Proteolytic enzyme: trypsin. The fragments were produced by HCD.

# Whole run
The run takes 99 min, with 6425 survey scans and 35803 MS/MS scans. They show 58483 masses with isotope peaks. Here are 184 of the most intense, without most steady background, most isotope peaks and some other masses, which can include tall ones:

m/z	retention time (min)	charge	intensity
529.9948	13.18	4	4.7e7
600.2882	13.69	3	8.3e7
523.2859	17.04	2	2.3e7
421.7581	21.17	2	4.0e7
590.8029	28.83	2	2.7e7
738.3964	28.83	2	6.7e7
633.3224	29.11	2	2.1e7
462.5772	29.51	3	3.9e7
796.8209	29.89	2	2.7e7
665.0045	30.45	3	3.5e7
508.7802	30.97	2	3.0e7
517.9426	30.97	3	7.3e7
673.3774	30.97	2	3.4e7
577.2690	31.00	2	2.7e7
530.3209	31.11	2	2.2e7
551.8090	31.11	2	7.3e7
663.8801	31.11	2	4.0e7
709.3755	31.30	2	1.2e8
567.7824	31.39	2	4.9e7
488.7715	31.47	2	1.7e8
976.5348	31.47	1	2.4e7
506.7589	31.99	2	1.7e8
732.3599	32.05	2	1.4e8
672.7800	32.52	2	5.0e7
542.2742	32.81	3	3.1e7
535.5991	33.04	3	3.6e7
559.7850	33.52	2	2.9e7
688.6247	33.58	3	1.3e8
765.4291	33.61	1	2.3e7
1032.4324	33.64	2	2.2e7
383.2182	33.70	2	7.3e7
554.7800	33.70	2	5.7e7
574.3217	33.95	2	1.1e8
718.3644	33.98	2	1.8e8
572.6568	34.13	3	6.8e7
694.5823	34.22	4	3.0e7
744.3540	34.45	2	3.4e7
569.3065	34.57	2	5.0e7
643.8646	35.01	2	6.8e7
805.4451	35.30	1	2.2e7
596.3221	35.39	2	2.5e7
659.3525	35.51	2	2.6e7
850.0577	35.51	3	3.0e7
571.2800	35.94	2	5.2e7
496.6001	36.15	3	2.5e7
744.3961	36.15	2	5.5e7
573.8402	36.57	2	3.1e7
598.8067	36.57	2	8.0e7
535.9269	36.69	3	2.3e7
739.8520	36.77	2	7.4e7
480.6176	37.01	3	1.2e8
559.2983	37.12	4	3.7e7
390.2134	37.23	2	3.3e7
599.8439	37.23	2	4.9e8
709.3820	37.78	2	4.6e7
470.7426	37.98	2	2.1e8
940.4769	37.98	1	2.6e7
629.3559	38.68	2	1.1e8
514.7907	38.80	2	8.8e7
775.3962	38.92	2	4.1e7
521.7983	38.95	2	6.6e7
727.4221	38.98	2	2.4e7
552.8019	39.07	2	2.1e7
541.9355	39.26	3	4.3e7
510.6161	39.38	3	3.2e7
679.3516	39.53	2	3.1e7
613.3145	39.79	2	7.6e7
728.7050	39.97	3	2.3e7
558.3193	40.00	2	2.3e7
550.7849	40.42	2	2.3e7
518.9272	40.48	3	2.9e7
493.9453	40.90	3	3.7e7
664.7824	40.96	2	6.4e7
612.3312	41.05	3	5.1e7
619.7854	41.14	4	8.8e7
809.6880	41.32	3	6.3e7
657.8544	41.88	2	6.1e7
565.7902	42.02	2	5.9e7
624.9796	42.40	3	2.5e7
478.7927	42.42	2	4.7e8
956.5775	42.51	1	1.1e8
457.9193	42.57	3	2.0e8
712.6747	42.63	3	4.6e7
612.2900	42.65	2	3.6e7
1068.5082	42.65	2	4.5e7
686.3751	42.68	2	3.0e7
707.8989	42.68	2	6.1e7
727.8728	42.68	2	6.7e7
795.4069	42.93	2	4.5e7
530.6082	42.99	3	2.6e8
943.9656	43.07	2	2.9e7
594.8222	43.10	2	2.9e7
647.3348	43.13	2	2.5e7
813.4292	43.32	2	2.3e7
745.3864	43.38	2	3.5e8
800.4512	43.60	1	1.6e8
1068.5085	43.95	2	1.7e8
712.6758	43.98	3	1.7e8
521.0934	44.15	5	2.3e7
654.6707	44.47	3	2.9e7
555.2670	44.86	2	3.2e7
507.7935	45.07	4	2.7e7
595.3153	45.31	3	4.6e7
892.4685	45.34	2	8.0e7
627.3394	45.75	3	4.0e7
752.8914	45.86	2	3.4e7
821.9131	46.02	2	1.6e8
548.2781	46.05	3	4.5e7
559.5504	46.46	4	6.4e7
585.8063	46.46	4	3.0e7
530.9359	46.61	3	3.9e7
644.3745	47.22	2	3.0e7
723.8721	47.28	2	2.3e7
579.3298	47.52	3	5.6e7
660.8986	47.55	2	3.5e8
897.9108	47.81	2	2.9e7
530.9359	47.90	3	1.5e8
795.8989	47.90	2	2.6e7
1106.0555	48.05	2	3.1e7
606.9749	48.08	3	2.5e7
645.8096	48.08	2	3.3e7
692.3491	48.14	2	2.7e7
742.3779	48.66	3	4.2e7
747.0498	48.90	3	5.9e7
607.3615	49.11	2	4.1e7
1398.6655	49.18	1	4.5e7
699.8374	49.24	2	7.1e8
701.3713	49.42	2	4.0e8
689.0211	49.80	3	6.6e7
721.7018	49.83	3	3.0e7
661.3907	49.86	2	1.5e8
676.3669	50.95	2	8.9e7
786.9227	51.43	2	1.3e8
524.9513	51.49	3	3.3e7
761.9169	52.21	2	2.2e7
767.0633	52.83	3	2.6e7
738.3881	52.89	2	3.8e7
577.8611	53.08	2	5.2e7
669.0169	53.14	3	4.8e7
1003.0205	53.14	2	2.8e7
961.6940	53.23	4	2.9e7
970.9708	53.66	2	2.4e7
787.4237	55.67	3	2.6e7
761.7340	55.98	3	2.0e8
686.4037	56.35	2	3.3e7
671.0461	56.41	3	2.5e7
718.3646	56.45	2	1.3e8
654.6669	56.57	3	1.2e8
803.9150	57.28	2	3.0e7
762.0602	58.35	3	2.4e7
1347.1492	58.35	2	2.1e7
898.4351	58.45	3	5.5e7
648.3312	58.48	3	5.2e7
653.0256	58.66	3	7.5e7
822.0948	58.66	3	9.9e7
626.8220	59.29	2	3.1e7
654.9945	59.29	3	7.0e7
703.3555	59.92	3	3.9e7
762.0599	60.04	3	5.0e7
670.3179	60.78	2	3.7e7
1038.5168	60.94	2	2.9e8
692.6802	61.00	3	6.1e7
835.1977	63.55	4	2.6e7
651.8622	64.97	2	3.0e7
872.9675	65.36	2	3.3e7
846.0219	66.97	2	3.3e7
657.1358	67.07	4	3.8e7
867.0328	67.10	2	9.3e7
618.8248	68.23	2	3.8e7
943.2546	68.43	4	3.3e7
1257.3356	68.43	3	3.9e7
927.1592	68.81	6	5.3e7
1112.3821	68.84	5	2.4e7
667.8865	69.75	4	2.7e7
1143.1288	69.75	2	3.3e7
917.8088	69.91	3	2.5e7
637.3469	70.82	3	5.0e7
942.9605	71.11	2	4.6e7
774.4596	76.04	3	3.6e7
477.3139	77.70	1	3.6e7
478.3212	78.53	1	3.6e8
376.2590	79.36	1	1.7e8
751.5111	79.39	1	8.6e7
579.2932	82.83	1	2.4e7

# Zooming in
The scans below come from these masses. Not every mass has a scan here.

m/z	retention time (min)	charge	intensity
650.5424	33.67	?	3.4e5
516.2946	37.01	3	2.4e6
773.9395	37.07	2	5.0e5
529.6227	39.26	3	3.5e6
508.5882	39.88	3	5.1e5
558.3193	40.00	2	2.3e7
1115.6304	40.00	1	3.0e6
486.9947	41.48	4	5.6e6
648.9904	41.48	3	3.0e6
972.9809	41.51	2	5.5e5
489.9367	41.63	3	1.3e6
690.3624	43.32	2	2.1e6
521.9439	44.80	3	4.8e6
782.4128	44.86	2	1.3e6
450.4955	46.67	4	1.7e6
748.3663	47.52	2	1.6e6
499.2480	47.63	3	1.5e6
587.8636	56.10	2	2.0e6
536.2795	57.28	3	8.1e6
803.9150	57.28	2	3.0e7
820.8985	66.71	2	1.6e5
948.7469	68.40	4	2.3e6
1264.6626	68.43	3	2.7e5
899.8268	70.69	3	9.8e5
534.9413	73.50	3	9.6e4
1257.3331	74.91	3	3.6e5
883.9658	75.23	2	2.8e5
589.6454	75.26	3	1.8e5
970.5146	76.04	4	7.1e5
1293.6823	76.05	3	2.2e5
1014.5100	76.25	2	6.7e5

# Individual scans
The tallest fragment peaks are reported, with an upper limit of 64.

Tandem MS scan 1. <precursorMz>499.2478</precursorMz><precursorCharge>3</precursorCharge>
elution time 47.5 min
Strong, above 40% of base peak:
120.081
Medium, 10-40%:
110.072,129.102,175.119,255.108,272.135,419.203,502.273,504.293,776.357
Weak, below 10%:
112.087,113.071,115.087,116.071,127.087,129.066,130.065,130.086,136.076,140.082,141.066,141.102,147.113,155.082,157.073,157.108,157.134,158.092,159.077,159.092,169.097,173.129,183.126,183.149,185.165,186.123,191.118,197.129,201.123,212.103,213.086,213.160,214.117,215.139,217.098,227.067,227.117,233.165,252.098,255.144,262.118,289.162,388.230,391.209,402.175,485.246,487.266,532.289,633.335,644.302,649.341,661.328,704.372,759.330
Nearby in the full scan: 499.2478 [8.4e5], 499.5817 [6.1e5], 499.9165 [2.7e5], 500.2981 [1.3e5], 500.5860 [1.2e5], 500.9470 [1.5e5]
Likeliest peptide: RDFLEDAFNVNR
Reliability: 99%
Other possibilities: none
Peak identities: 120.081: Imm-F, 175.119: y1, 272.135: b2, 776.357: b6, 502.273: y4, 419.203: b3, 255.108: b2-NH3, 504.293: a4, 112.087: Imm-R-NH3, 158.092: y1-NH3, 661.328: b5, 388.230: y3, 186.123: int NV-CO, 532.289: b4, 485.246: y4-NH3, 649.341: y5, 262.118: int FN, 289.162: y2, 391.209: a3, 633.335: a5, 157.108: y1-H2O, 214.117: int NV, 402.175: b3-NH3, 759.330: b6-NH3, 644.302: b5-NH3

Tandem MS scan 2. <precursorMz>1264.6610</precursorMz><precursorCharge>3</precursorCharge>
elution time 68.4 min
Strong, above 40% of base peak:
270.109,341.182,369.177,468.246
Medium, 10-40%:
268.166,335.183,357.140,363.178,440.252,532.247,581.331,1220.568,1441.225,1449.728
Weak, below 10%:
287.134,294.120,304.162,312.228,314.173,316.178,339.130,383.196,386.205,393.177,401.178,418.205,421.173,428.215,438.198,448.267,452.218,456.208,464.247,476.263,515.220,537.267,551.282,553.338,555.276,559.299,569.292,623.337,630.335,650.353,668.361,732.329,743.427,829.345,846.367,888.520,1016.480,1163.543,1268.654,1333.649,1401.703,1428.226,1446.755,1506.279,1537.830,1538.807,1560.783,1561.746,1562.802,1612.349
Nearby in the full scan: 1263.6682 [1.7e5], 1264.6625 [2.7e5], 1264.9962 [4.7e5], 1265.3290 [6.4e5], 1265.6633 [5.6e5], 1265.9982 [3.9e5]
Likeliest peptide: not identified

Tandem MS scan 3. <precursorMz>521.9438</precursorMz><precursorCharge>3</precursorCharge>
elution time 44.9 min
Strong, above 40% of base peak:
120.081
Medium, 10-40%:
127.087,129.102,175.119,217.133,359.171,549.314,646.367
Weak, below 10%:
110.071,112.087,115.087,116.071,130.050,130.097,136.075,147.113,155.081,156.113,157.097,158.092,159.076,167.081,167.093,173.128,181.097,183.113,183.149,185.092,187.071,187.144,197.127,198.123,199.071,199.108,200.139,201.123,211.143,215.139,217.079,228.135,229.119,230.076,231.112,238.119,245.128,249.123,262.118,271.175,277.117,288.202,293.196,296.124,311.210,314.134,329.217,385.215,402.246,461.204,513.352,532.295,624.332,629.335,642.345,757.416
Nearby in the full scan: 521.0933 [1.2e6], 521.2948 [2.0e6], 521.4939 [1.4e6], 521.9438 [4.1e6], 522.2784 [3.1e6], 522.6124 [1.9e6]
Likeliest peptide: KSLPSEFEPFNLR
Reliability: 99%
Other possibilities: none
Peak identities: 120.081: Imm-F, 175.119: y1, 646.367: y5, 549.314: y4, 217.133: int PF-CO, 359.171: int PFN, 314.134: int PSE, 200.139: int NL-CO, 296.124: int PSE-H2O, 402.246: y3, 245.128: int PF, 158.092: y1-NH3, 185.092: int PS, 288.202: y2, 262.118: int FN, 167.081: int PS-H2O, 228.135: int NL, 271.175: y2-NH3, 112.087: Imm-R-NH3, 183.149: int LP-CO, 173.128: int SL-CO, 183.113: int SL-H2O, 277.117: int EF, 249.123: int EF-CO, 201.123: int SL, 385.215: y3-NH3, 157.097: int PS-CO, 642.345: b6, 629.335: y5-NH3, 329.217: b3, 211.143: int LP, 461.204: int PSEF, 624.332: b6-H2O, 198.123: b2-H2O, 199.108: b2-NH3, 311.210: b3-H2O

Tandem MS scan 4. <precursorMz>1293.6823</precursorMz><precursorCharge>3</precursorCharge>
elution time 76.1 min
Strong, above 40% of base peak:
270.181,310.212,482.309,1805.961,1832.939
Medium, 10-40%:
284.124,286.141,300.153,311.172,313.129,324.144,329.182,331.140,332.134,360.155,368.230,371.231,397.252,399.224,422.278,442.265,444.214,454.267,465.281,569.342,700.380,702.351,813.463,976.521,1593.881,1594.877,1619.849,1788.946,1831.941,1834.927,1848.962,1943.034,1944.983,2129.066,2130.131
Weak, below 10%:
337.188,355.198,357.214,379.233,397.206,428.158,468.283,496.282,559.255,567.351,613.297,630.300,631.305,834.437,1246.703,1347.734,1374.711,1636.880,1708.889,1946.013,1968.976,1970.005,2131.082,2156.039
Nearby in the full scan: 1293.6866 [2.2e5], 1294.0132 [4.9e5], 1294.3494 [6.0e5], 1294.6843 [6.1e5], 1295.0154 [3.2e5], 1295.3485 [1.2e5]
Likeliest peptide: not identified

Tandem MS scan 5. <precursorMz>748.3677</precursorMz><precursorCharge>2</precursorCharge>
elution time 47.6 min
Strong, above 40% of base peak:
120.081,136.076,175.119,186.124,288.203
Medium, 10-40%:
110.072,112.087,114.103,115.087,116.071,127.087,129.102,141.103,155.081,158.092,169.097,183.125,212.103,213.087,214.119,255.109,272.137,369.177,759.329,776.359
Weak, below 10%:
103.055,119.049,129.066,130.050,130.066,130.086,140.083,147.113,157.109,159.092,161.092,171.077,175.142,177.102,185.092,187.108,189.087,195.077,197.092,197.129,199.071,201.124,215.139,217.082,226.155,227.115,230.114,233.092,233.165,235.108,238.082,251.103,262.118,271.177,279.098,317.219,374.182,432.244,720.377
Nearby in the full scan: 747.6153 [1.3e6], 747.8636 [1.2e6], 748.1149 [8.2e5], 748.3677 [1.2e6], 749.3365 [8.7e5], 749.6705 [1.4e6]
Same neutral mass as scan 1, in a different charge state and at about the same time. Shared peaks include scan 1's b2, b6 and y1.
Likeliest peptide: RDFLEDAFNVNR
Reliability: 90%
Other possibilities: none
Peak identities: 120.081: Imm-F, 175.119: y1, 112.087: Imm-R-NH3, 255.109: b2-NH3, 158.092: y1-NH3, 776.359: b6, 272.137: b2, 759.329: b6-NH3, 157.109: y1-H2O, 720.377: y6

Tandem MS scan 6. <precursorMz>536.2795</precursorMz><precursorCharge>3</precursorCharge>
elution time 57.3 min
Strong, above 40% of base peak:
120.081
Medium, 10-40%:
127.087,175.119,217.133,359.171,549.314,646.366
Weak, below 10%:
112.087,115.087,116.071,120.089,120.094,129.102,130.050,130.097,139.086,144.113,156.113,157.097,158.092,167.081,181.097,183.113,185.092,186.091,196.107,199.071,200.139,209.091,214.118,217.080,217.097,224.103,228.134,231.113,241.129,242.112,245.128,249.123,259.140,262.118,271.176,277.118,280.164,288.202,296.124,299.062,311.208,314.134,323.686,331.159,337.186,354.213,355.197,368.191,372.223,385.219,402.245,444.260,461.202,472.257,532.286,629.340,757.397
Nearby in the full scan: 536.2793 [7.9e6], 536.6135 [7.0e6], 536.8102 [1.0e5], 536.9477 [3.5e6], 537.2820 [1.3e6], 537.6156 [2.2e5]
Against scan 3, this peptide measures about 43.01 Da heavier. Recurring here: that scan's y1, y2, y3, y4 and y5. Shifted by that mass: that scan's b3 to 372.223.
Likeliest peptide: (carb)-KSLPSEFEPFNLR
Reliability: 55%
Other possibilities: K(carb)SLPSEFEPFNLR, probability 35%
Too few site-determining ions to place the modification firmly.
Peak identities (top candidate): 120.081: Imm-F, 646.366: y5, 175.119: y1, 217.133: int PF-CO, 549.314: y4, 359.171: int PFN, 355.197: b3-NH3, 296.124: int PSE-H2O, 167.081: int PS-H2O, 245.128: int PF, 314.134: int PSE, 185.092: int PS, 262.118: int FN, 402.245: y3, 372.223: b3, 200.139: int NL-CO, 158.092: y1-NH3, 385.219: y3-NH3, 271.176: y2-NH3, 288.202: y2, 144.113: a1, 249.123: int EF-CO, 277.118: int EF, 228.134: int NL, 629.340: y5-NH3, 157.097: int PS-CO, 259.140: b2, 354.213: b3-H2O, 199.071: int SE-H2O, 241.129: b2-H2O, 112.087: Imm-R-NH3, 217.080: int SE, 472.257: int PFNL, 323.686: y5^2, 242.112: b2-NH3, 532.286: y4-NH3, 757.397: y6-H2O, 461.202: int PSEF

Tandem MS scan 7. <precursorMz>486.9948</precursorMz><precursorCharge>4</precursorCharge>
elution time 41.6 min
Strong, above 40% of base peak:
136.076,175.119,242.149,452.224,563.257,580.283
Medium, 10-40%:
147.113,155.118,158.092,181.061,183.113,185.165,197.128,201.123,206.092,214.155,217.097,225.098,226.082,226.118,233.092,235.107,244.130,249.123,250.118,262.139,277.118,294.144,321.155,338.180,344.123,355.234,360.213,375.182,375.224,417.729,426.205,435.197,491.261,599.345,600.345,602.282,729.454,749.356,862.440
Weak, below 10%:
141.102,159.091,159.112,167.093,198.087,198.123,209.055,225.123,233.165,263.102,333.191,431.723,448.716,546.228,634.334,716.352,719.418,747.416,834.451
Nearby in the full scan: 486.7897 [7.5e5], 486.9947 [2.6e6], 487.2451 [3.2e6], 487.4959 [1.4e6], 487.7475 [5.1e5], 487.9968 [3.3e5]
Likeliest peptide: FDKRSDLFENLQNYR
Reliability: 99%
Other possibilities: none
Peak identities: 175.119: y1, 136.076: Imm-Y, 452.224: y3, 242.149: int LQ, 563.257: y4-NH3, 580.283: y4, 158.092: y1-NH3, 749.356: b6, 338.180: y2, 375.182: b6^2, 321.155: y2-NH3, 435.197: y3-NH3, 862.440: b7, 249.123: int FE-CO, 235.107: a2, 244.130: int DK, 214.155: int LQ-CO, 277.118: int FE, 431.723: b7^2, 834.451: a7, 634.334: b5, 263.102: b2

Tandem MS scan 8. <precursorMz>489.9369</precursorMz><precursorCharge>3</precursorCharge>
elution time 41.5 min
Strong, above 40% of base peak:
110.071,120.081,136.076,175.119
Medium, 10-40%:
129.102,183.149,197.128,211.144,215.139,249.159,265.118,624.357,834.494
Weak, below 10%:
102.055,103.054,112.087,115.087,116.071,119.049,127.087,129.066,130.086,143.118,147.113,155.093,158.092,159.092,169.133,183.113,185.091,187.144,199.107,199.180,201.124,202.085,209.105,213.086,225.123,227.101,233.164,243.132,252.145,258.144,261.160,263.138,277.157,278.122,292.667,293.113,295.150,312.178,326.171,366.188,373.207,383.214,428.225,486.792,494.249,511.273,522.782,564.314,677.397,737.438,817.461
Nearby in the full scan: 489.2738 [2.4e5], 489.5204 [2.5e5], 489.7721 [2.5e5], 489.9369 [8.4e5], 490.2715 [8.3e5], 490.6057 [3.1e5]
Likeliest peptide: IYEIDPLLQAHR
Reliability: 99%
Other possibilities: none
Peak identities: 136.076: Imm-Y, 110.071: Imm-H, 175.119: y1, 183.149: int PL-CO, 215.139: int EI-CO, 249.159: a2, 624.357: y5, 265.118: int YE-CO, 834.494: y7, 211.144: int PL, 511.273: y4, 293.113: int YE, 158.092: y1-NH3, 102.055: Imm-E, 383.214: y3, 112.087: Imm-R-NH3, 209.105: int AH, 326.171: int IDP, 295.150: y2-NH3, 737.438: y6, 225.123: int EI-H2O, 213.086: int DP, 277.157: b2, 185.091: int DP-CO, 312.178: y2, 494.249: y4-NH3, 366.188: y3-NH3, 243.132: int EI, 817.461: y7-NH3

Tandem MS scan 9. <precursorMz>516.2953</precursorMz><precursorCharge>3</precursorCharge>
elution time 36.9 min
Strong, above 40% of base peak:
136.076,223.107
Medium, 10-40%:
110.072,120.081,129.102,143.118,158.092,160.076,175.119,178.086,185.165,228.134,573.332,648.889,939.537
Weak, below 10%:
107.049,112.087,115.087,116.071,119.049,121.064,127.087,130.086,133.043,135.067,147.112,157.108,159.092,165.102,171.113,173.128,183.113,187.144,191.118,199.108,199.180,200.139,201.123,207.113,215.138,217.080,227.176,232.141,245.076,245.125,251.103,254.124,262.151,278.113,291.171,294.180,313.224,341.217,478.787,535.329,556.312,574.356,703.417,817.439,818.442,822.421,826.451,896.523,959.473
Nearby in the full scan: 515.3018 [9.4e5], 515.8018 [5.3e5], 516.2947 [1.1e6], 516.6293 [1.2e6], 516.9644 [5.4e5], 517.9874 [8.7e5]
Likeliest peptide: SYGGLILNRPTLSR
Reliability: 99%
Other possibilities: none
Peak identities: 223.107: a2, 136.076: Imm-Y, 175.119: y1, 228.134: int LN, 648.889: y12^2, 573.332: y5, 158.092: y1-NH3, 939.537: y8-NH3, 143.118: int GL-CO, 818.442: b8, 112.087: Imm-R-NH3, 199.180: int LI-CO, 826.451: y7-NH3, 341.217: int ILN, 215.138: int TL, 183.113: int LS-H2O, 187.144: int TL-CO, 200.139: int LN-CO, 173.128: int LS-CO, 171.113: int GL, 199.108: int PT, 535.329: y9^2, 251.103: b2, 201.123: int LS, 262.151: y2, 478.787: y8^2, 278.113: int YGG, 556.312: y5-NH3, 227.176: int LI, 157.108: y1-H2O, 245.125: y2-NH3

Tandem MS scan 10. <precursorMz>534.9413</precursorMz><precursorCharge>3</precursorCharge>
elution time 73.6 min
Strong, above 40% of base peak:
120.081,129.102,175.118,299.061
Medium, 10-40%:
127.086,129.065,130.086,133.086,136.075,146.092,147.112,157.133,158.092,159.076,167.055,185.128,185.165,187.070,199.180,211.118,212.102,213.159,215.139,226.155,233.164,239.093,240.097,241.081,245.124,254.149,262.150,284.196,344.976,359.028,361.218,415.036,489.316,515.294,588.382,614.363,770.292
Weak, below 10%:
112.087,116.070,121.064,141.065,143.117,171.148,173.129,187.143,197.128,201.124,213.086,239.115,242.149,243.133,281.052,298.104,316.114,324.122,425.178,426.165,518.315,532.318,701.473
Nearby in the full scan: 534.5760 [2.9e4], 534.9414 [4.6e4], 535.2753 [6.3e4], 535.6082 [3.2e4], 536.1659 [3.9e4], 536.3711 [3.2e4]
Likeliest peptide: no peptide assigned

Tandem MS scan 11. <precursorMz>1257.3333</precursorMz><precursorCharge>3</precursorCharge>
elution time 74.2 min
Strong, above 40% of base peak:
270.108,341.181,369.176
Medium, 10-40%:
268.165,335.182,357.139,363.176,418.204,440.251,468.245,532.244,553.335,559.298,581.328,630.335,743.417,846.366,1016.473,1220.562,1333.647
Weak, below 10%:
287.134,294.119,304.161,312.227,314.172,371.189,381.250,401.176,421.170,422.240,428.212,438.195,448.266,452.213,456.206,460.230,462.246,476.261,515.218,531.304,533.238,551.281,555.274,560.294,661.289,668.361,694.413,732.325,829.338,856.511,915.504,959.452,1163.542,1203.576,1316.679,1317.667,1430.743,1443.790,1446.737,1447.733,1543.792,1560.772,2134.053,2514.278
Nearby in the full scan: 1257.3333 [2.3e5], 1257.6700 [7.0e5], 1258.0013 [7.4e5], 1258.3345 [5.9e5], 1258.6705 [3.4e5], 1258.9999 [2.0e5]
Likeliest peptide: LSPGDVVIIPAGHPVAITASSNLNLLGFGINAENNER
Reliability: 90%
Other possibilities: none
Peak identities: 270.108: int PGD, 369.176: int PGDV, 468.245: int PGDVV, 1220.562: y11, 363.176: int PAGH, 1333.647: y12, 581.328: int PGDVVI, 1016.473: y9, 532.244: y4, 268.165: int PVA, 846.366: y7, 357.139: int SPGD, 418.204: y3, 553.335: int PVAITA, 559.298: int PAGHPV, 304.161: y2, 287.134: y2-NH3, 732.325: y6, 1163.542: y10, 1560.772: y14, 1447.733: y13 M+1, 1446.737: y13, 515.218: y4-NH3, 661.289: y5, 401.176: y3-NH3, 668.361: b7, 1317.667: y25-NH3^2, 551.281: b6-H2O, 829.338: y7-NH3, 460.230: int PAGHP, 2514.278: y24, 959.452: y8, 312.227: int VVI, 381.250: int PVAI, 314.172: int DVV, 428.212: int INAE, 371.189: int GDVV, 2134.053: y20, 452.213: b5-H2O

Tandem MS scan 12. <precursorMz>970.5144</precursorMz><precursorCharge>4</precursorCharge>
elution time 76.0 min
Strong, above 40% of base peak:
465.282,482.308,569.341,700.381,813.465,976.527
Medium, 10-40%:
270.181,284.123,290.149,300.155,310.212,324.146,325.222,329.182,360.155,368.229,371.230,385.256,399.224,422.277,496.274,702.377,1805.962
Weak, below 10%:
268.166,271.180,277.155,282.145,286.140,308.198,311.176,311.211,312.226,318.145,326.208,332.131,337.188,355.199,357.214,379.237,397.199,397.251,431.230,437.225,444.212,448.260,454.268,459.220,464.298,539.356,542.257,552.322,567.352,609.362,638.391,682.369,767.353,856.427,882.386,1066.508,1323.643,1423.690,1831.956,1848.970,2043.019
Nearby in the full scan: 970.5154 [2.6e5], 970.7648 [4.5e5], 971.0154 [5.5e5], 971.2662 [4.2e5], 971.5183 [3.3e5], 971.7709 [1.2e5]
Likeliest peptide: VIGEPIVSGLALDGSWLWHPDFVTAAK(carb)YLMSPPIR
Reliability: 30%
Other possibilities: none
Peak identities: 482.308: y4, 700.381: y6, 569.341: y5, 465.282: y4-NH3, 813.465: y7, 976.527: y8, 310.212: int PIV, 270.181: b3, 368.229: y3-NH3, 284.123: int GEP, 300.155: int IGE, 385.256: y3, 329.182: int SGLA, 399.224: b4, 371.230: a4, 360.155: int PDF, 496.274: b5, 324.146: int WH, 454.268: int PIVSG, 1831.956: y16-NH3, 567.352: int PIVSGL, 609.362: b6, 286.140: int LDG, 277.155: int YL, 282.145: int SPP, 308.198: int PPI, 1848.970: y16, 682.369: y6-H2O, 357.214: int IVSG, 464.298: y4-H2O

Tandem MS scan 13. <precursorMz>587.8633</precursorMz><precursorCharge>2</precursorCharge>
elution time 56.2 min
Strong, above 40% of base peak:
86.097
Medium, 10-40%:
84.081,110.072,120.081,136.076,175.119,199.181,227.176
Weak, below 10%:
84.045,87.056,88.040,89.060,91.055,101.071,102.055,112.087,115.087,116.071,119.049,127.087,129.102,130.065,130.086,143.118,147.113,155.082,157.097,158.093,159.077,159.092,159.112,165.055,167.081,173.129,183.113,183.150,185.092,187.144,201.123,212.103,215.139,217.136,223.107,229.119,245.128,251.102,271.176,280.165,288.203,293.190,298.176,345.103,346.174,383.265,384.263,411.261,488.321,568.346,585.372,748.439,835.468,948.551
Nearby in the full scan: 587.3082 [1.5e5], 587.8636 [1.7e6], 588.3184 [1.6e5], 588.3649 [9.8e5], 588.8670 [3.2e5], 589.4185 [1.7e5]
Likeliest peptide: LIISYPSLLR
Reliability: 99%
Other possibilities: none
Peak identities: 86.097: Imm-L/I, 199.181: a2, 136.076: Imm-Y, 175.119: y1, 227.176: b2, 585.372: y5, 835.468: y7, 948.551: y8, 298.176: int PSL, 280.165: int PSL-H2O, 201.123: int IS, 185.092: int PS, 568.346: y5-NH3, 173.129: int IS-CO, 167.081: int PS-H2O, 158.093: y1-NH3, 271.176: y2-NH3, 748.439: y6, 223.107: int SY-CO, 112.087: Imm-R-NH3, 251.102: int SY, 411.261: int PSLL, 183.113: int IS-H2O, 488.321: y4, 384.263: y3-NH3, 288.203: y2, 157.097: int PS-CO, 293.190: y5^2

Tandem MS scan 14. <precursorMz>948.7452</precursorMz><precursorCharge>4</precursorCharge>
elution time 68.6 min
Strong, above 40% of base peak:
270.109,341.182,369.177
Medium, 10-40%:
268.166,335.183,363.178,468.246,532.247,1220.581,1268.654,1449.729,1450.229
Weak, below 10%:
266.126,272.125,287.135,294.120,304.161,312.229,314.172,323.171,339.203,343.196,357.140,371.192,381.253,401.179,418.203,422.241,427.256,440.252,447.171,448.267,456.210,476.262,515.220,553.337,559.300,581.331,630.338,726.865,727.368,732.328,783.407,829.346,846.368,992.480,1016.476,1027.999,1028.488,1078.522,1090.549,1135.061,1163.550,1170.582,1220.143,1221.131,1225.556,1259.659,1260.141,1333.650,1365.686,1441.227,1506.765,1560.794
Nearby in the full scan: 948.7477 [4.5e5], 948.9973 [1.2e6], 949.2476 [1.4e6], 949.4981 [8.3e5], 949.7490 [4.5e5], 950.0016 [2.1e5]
Likeliest peptide: unknown

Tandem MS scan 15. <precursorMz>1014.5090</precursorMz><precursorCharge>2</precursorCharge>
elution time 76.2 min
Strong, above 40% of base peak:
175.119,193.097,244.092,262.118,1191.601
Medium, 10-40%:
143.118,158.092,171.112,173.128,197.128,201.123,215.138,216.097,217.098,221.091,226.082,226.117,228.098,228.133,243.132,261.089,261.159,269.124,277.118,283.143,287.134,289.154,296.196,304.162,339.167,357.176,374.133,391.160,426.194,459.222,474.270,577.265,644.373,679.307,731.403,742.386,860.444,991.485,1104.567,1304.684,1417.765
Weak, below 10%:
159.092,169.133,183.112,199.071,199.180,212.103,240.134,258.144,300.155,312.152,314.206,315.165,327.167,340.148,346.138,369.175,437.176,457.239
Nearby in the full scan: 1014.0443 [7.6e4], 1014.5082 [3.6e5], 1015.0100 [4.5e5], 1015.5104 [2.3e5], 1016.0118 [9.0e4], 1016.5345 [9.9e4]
Likeliest peptide: GYFNELISLMESGLGLER
Reliability: 99%
Other possibilities: none
Peak identities: 175.119: y1, 1191.601: y11, 244.092: int NE, 193.097: a2, 262.118: int FN, 731.403: y7, 1304.684: y12, 391.160: int FNE, 991.485: y9, 357.176: int NEL, 201.123: int IS, 221.091: b2, 226.082: int NE-H2O, 287.134: y2-NH3, 216.097: int NE-CO, 171.112: int GL, 158.092: y1-NH3, 215.138: int EL-CO, 243.132: int EL, 860.444: y8, 1104.567: y10, 143.118: int GL-CO, 644.373: y6, 1417.765: y13, 228.133: int GLG, 173.128: int IS-CO, 296.196: int LIS-H2O, 261.089: int ME, 339.167: int NEL-H2O, 474.270: y4, 304.162: y2, 183.112: int IS-H2O, 457.239: y4-NH3, 315.165: int SGLG, 258.144: int SGL, 314.206: int LIS, 240.134: int SGL-H2O, 300.155: int GLE

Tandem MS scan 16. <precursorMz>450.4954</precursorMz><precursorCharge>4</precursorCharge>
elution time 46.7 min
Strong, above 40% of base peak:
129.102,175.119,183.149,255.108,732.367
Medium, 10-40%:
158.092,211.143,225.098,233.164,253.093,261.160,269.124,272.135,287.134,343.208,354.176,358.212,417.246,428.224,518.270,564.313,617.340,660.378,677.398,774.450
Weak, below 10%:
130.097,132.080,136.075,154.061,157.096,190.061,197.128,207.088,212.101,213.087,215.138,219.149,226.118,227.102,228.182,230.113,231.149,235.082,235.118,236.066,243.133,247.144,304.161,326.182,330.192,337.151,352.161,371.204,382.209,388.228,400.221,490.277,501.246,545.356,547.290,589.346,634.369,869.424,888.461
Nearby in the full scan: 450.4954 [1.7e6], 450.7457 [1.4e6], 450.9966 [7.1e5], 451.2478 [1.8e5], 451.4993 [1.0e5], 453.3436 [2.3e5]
Likeliest peptide: GVDRVFVDHPLFLER
Reliability: 99%
Other possibilities: none
Peak identities: 129.102: a2, 175.119: y1, 183.149: int PL-CO, 211.143: int PL, 564.313: y4, 774.450: y6, 233.164: int LF-CO, 677.398: y5, 261.160: int LF, 272.135: int DR, 358.212: int PLF, 428.224: b4, 158.092: y1-NH3, 253.093: int DH, 287.134: y2-NH3, 417.246: y3, 225.098: int DH-CO, 518.270: int DRVF, 400.221: y3-NH3, 219.149: int VF-CO, 157.096: b2, 304.161: y2, 215.138: int LE-CO, 243.133: int LE, 371.204: int VDR, 352.161: int VDH, 247.144: int VF, 547.290: y4-NH3, 888.461: b8, 235.118: int HP

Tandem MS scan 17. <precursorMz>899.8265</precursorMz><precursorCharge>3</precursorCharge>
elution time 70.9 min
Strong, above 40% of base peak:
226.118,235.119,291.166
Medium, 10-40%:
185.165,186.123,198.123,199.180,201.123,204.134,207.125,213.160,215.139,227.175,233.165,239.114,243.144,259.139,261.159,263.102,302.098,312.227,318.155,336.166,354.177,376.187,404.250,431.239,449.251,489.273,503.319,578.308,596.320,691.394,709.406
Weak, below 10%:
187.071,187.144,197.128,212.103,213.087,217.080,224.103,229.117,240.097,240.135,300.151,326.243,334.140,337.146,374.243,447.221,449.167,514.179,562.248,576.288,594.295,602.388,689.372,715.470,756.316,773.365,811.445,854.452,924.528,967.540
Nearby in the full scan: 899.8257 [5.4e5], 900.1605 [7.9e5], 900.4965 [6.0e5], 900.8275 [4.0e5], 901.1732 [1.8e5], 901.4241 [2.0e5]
Likeliest peptide: SK(carb)PHTIFLPQQTDADFILVVLSGK
Reliability: 30%
Other possibilities: (carb)-SKPHTIFLPQQTDADFILVVLSGK, probability 5%
Too few site-determining ions to place the modification firmly.
Peak identities (top candidate): 291.166: y3, 404.250: y4, 204.134: y2, 336.166: int PHT, 318.155: int PHT-H2O, 354.177: int PQQ, 503.319: y5, 596.320: int PHTIF, 186.123: y2-H2O, 376.187: int DFI, 302.098: int DAD, 709.406: int PHTIFL, 449.251: int PHTI, 489.273: int DFIL, 312.227: int LVV, 259.139: b2, 449.167: int DADF, 602.388: y6, 715.470: y7, 594.295: b5, 854.452: b7, 967.540: b8, 374.243: int IFL, 447.221: int ADFI, 334.140: int ADF, 326.243: int ILV, 576.288: b5-H2O

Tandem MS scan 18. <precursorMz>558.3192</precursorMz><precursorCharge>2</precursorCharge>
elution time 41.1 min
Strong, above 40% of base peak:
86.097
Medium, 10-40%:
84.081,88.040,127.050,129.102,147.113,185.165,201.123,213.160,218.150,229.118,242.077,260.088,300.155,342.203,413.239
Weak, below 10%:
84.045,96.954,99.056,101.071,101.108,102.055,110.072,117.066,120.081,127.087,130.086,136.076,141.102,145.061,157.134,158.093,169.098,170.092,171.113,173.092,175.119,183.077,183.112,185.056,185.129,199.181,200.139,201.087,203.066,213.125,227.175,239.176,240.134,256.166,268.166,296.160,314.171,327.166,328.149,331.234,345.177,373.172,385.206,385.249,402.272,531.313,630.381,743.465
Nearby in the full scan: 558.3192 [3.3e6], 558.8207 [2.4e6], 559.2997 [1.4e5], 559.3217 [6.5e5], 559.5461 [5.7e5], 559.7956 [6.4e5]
Likeliest peptide: GSDILVEAIAK
Reliability: 99%
Other possibilities: none
Peak identities: 86.097: Imm-L/I, 242.077: b3-H2O, 201.123: y2-NH3, 218.150: y2, 127.050: b2-H2O, 229.118: int DI, 300.155: int VEA, 129.102: y1-H2O, 213.160: int LV, 260.088: b3, 84.081: Imm-K-NH3, 147.113: y1, 88.040: Imm-D, 185.165: int LV-CO, 342.203: int DIL, 413.239: int LVEA, 130.086: y1-NH3, 185.129: int AI, 201.087: int EA, 117.066: a2, 185.056: int SD-H2O, 145.061: b2, 157.134: int AI-CO, 402.272: y4, 314.171: int EAI, 331.234: y3, 630.381: y6, 531.313: y5, 345.177: a4, 84.045: Imm-E-H2O, 200.139: y2-H2O, 102.055: Imm-E, 199.181: int IL-CO, 743.465: y7, 385.249: y4-NH3, 227.175: int IL, 373.172: b4, 296.160: int EAI-H2O, 203.066: int SD, 256.166: int AIA, 173.092: int EA-CO, 101.108: Imm-K, 385.206: int EAIA, 183.077: int EA-H2O

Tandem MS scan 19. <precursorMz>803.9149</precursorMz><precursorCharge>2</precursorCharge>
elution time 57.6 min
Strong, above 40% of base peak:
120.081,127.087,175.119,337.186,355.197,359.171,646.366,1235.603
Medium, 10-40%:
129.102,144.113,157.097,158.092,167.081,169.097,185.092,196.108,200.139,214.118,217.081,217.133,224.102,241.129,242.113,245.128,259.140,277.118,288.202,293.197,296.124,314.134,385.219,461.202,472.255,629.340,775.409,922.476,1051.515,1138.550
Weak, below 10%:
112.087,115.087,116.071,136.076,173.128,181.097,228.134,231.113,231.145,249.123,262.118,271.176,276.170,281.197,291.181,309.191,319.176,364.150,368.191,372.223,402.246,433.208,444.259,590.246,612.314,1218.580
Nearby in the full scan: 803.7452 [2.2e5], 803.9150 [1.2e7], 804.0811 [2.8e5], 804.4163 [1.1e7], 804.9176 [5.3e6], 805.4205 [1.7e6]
Compared with scan 3, this peptide measures about 43.01 Da heavier. Shared peaks include scan 3's y1, y2, y3 and y5. Shifted by that mass: scan 3's b3 to 372.223.
Likeliest peptide: (carb)-KSLPSEFEPFNLR
Reliability: 55%
Other possibilities: K(carb)SLPSEFEPFNLR, probability 30%
Too few site-determining ions to place the modification firmly.
Peak identities (top candidate): 646.366: y5, 355.197: b3-NH3, 175.119: y1, 1235.603: y10, 120.081: Imm-F, 359.171: int PFN, 296.124: int PSE-H2O, 144.113: a1, 185.092: int PS, 922.476: y7, 167.081: int PS-H2O, 314.134: int PSE, 242.113: b2-NH3, 157.097: int PS-CO, 1138.550: y9, 629.340: y5-NH3, 245.128: int PF, 217.133: int PF-CO, 259.140: b2, 277.118: int EF, 241.129: b2-H2O, 385.219: y3-NH3, 158.092: y1-NH3, 288.202: y2, 775.409: y6, 472.255: int PFNL, 217.081: int SE, 1051.515: y8, 200.139: int NL-CO, 461.202: int PSEF, 228.134: int NL, 249.123: int EF-CO, 231.145: a2, 590.246: int PSEFE, 271.176: y2-NH3, 262.118: int FN, 402.246: y3, 364.150: int SEF, 372.223: b3, 1218.580: y10-NH3, 112.087: Imm-R-NH3

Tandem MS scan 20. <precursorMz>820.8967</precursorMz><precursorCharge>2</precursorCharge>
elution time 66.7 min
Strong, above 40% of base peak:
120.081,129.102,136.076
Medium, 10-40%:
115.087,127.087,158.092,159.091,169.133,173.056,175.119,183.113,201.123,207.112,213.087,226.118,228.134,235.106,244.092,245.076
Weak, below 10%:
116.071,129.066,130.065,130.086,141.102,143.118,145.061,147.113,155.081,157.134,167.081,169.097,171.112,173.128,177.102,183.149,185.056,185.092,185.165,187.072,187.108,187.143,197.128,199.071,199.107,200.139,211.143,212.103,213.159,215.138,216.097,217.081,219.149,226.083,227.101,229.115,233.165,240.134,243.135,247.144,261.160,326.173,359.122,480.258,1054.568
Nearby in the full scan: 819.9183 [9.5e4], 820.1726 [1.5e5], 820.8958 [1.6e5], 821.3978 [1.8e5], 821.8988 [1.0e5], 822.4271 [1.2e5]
Likeliest peptide: DGADEVSFLNITGFR
Reliability: 90%
Other possibilities: none
Peak identities: 120.081: Imm-F, 175.119: y1, 173.056: b2, 158.092: y1-NH3, 244.092: b3, 1054.568: y9, 226.083: b3-H2O, 145.061: a2, 480.258: y4, 359.122: b4, 216.097: a3

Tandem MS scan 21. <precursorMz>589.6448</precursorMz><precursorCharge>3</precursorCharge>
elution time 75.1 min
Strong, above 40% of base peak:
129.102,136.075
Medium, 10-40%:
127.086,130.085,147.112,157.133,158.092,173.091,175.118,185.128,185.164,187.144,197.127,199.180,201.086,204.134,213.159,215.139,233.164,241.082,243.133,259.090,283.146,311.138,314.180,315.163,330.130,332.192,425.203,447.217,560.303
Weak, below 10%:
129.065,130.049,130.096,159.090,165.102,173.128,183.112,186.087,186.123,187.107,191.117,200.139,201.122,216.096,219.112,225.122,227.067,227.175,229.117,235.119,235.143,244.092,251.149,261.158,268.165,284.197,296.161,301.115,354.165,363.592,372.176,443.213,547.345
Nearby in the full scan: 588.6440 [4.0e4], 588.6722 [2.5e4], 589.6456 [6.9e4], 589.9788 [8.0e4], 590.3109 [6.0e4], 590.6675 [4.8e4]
Likeliest peptide: ELAEELLVYFIDQGK
Reliability: 99%
Other possibilities: none
Peak identities: 136.075: Imm-Y, 129.102: y1-H2O, 215.139: a2, 243.133: b2, 204.134: y2, 315.163: y3-NH3, 447.217: y4, 330.130: int AEE, 147.112: y1, 314.180: y3-H2O, 332.192: y3, 425.203: b4-H2O, 560.303: y5, 130.085: y1-NH3, 443.213: b4, 296.161: b3-H2O, 372.176: int EEL, 186.123: y2-H2O, 187.107: y2-NH3, 225.122: b2-H2O, 301.115: int DQG, 354.165: int EEL-H2O

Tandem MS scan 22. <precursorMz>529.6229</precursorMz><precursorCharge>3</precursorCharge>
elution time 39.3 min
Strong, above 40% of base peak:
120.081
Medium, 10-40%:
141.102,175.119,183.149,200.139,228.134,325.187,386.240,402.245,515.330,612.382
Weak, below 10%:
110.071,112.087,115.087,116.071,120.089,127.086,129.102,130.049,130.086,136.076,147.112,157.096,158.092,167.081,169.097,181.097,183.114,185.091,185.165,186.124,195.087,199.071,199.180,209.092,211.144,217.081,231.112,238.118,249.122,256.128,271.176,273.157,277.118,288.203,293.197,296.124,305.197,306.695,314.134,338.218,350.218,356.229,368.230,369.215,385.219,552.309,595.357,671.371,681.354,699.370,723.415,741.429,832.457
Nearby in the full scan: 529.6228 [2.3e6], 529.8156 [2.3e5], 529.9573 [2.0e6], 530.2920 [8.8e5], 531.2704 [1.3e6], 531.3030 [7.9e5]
Likeliest peptide: (cam)-KSLPSEFEPINLR
Reliability: 75%
Other possibilities: K(cam)SLPSEFEPINLR, probability 15%
Too few site-determining ions to place the modification firmly.
Peak identities (top candidate): 120.081: Imm-F, 612.382: y5, 175.119: y1, 183.149: int LP-CO, 325.187: int PIN, 402.245: y3, 386.240: b3, 515.330: y4, 228.134: int IN, 200.139: int IN-CO, 211.144: int LP, 158.092: y1-NH3, 385.219: y3-NH3, 271.176: y2-NH3, 167.081: int PS-H2O, 314.134: int PSE, 296.124: int PSE-H2O, 368.230: b3-H2O, 256.128: b2-NH3, 249.122: int EF-CO, 288.203: y2, 699.370: b6, 185.091: int PS, 741.429: y6, 277.118: int EF, 199.071: int SE-H2O, 552.309: b5-H2O, 595.357: y5-NH3, 186.124: b1, 306.695: y5^2, 112.087: Imm-R-NH3, 273.157: b2, 723.415: y6-H2O, 217.081: int SE, 157.096: int PS-CO, 369.215: b3-NH3, 671.371: a6, 681.354: b6-H2O

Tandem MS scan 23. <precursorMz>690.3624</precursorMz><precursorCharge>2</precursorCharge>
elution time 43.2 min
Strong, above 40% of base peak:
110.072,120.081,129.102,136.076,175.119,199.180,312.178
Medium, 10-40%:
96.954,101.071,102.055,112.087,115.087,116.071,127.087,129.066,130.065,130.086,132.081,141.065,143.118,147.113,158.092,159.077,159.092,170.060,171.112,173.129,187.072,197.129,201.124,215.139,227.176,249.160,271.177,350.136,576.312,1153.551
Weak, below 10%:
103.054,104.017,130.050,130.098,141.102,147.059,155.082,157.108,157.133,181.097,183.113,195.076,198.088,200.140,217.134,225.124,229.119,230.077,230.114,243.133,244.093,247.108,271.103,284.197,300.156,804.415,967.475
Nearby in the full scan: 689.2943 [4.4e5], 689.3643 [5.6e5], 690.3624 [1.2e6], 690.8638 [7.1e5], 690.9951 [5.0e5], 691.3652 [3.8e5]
Likeliest peptide: LLGEYLDNSSIR
Reliability: 99%
Other possibilities: none
Peak identities: 136.076: Imm-Y, 175.119: y1, 199.180: a2, 102.055: Imm-E, 158.092: y1-NH3, 227.176: b2, 112.087: Imm-R-NH3, 1153.551: y10, 350.136: int GEY, 271.177: y2-NH3, 804.415: b7, 284.197: b3, 967.475: y8, 300.156: int LGE, 157.108: y1-H2O

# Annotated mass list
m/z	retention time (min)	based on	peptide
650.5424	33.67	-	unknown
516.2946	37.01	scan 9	SYGGLILNRPTLSR
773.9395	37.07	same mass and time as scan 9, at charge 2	SYGGLILNRPTLSR
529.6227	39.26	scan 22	(cam)-KSLPSEFEPINLR (site uncertain)
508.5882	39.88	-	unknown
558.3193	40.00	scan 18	GSDILVEAIAK
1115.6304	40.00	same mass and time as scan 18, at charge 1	GSDILVEAIAK
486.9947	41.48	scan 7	FDKRSDLFENLQNYR
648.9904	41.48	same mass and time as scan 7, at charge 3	FDKRSDLFENLQNYR
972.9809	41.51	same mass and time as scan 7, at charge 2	FDKRSDLFENLQNYR
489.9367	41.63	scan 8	IYEIDPLLQAHR
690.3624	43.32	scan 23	LLGEYLDNSSIR
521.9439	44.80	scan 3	KSLPSEFEPFNLR
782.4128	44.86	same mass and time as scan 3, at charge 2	KSLPSEFEPFNLR
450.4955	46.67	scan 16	GVDRVFVDHPLFLER
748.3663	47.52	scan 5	RDFLEDAFNVNR
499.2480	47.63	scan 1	RDFLEDAFNVNR
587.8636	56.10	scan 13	LIISYPSLLR
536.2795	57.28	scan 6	(carb)-KSLPSEFEPFNLR (site uncertain)
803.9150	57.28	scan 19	(carb)-KSLPSEFEPFNLR (site uncertain)
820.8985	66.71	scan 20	DGADEVSFLNITGFR
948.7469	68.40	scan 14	unknown
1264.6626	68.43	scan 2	unknown
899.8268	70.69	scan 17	SK(carb)PHTIFLPQQTDADFILVVLSGK (only a guess)
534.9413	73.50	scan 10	unknown
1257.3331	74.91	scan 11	LSPGDVVIIPAGHPVAITASSNLNLLGFGINAENNER
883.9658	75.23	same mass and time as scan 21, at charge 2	ELAEELLVYFIDQGK
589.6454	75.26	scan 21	ELAEELLVYFIDQGK
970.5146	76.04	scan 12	VIGEPIVSGLALDGSWLWHPDFVTAAK(carb)YLMSPPIR (only a guess)
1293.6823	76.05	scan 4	unknown
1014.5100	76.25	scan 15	GYFNELISLMESGLGLER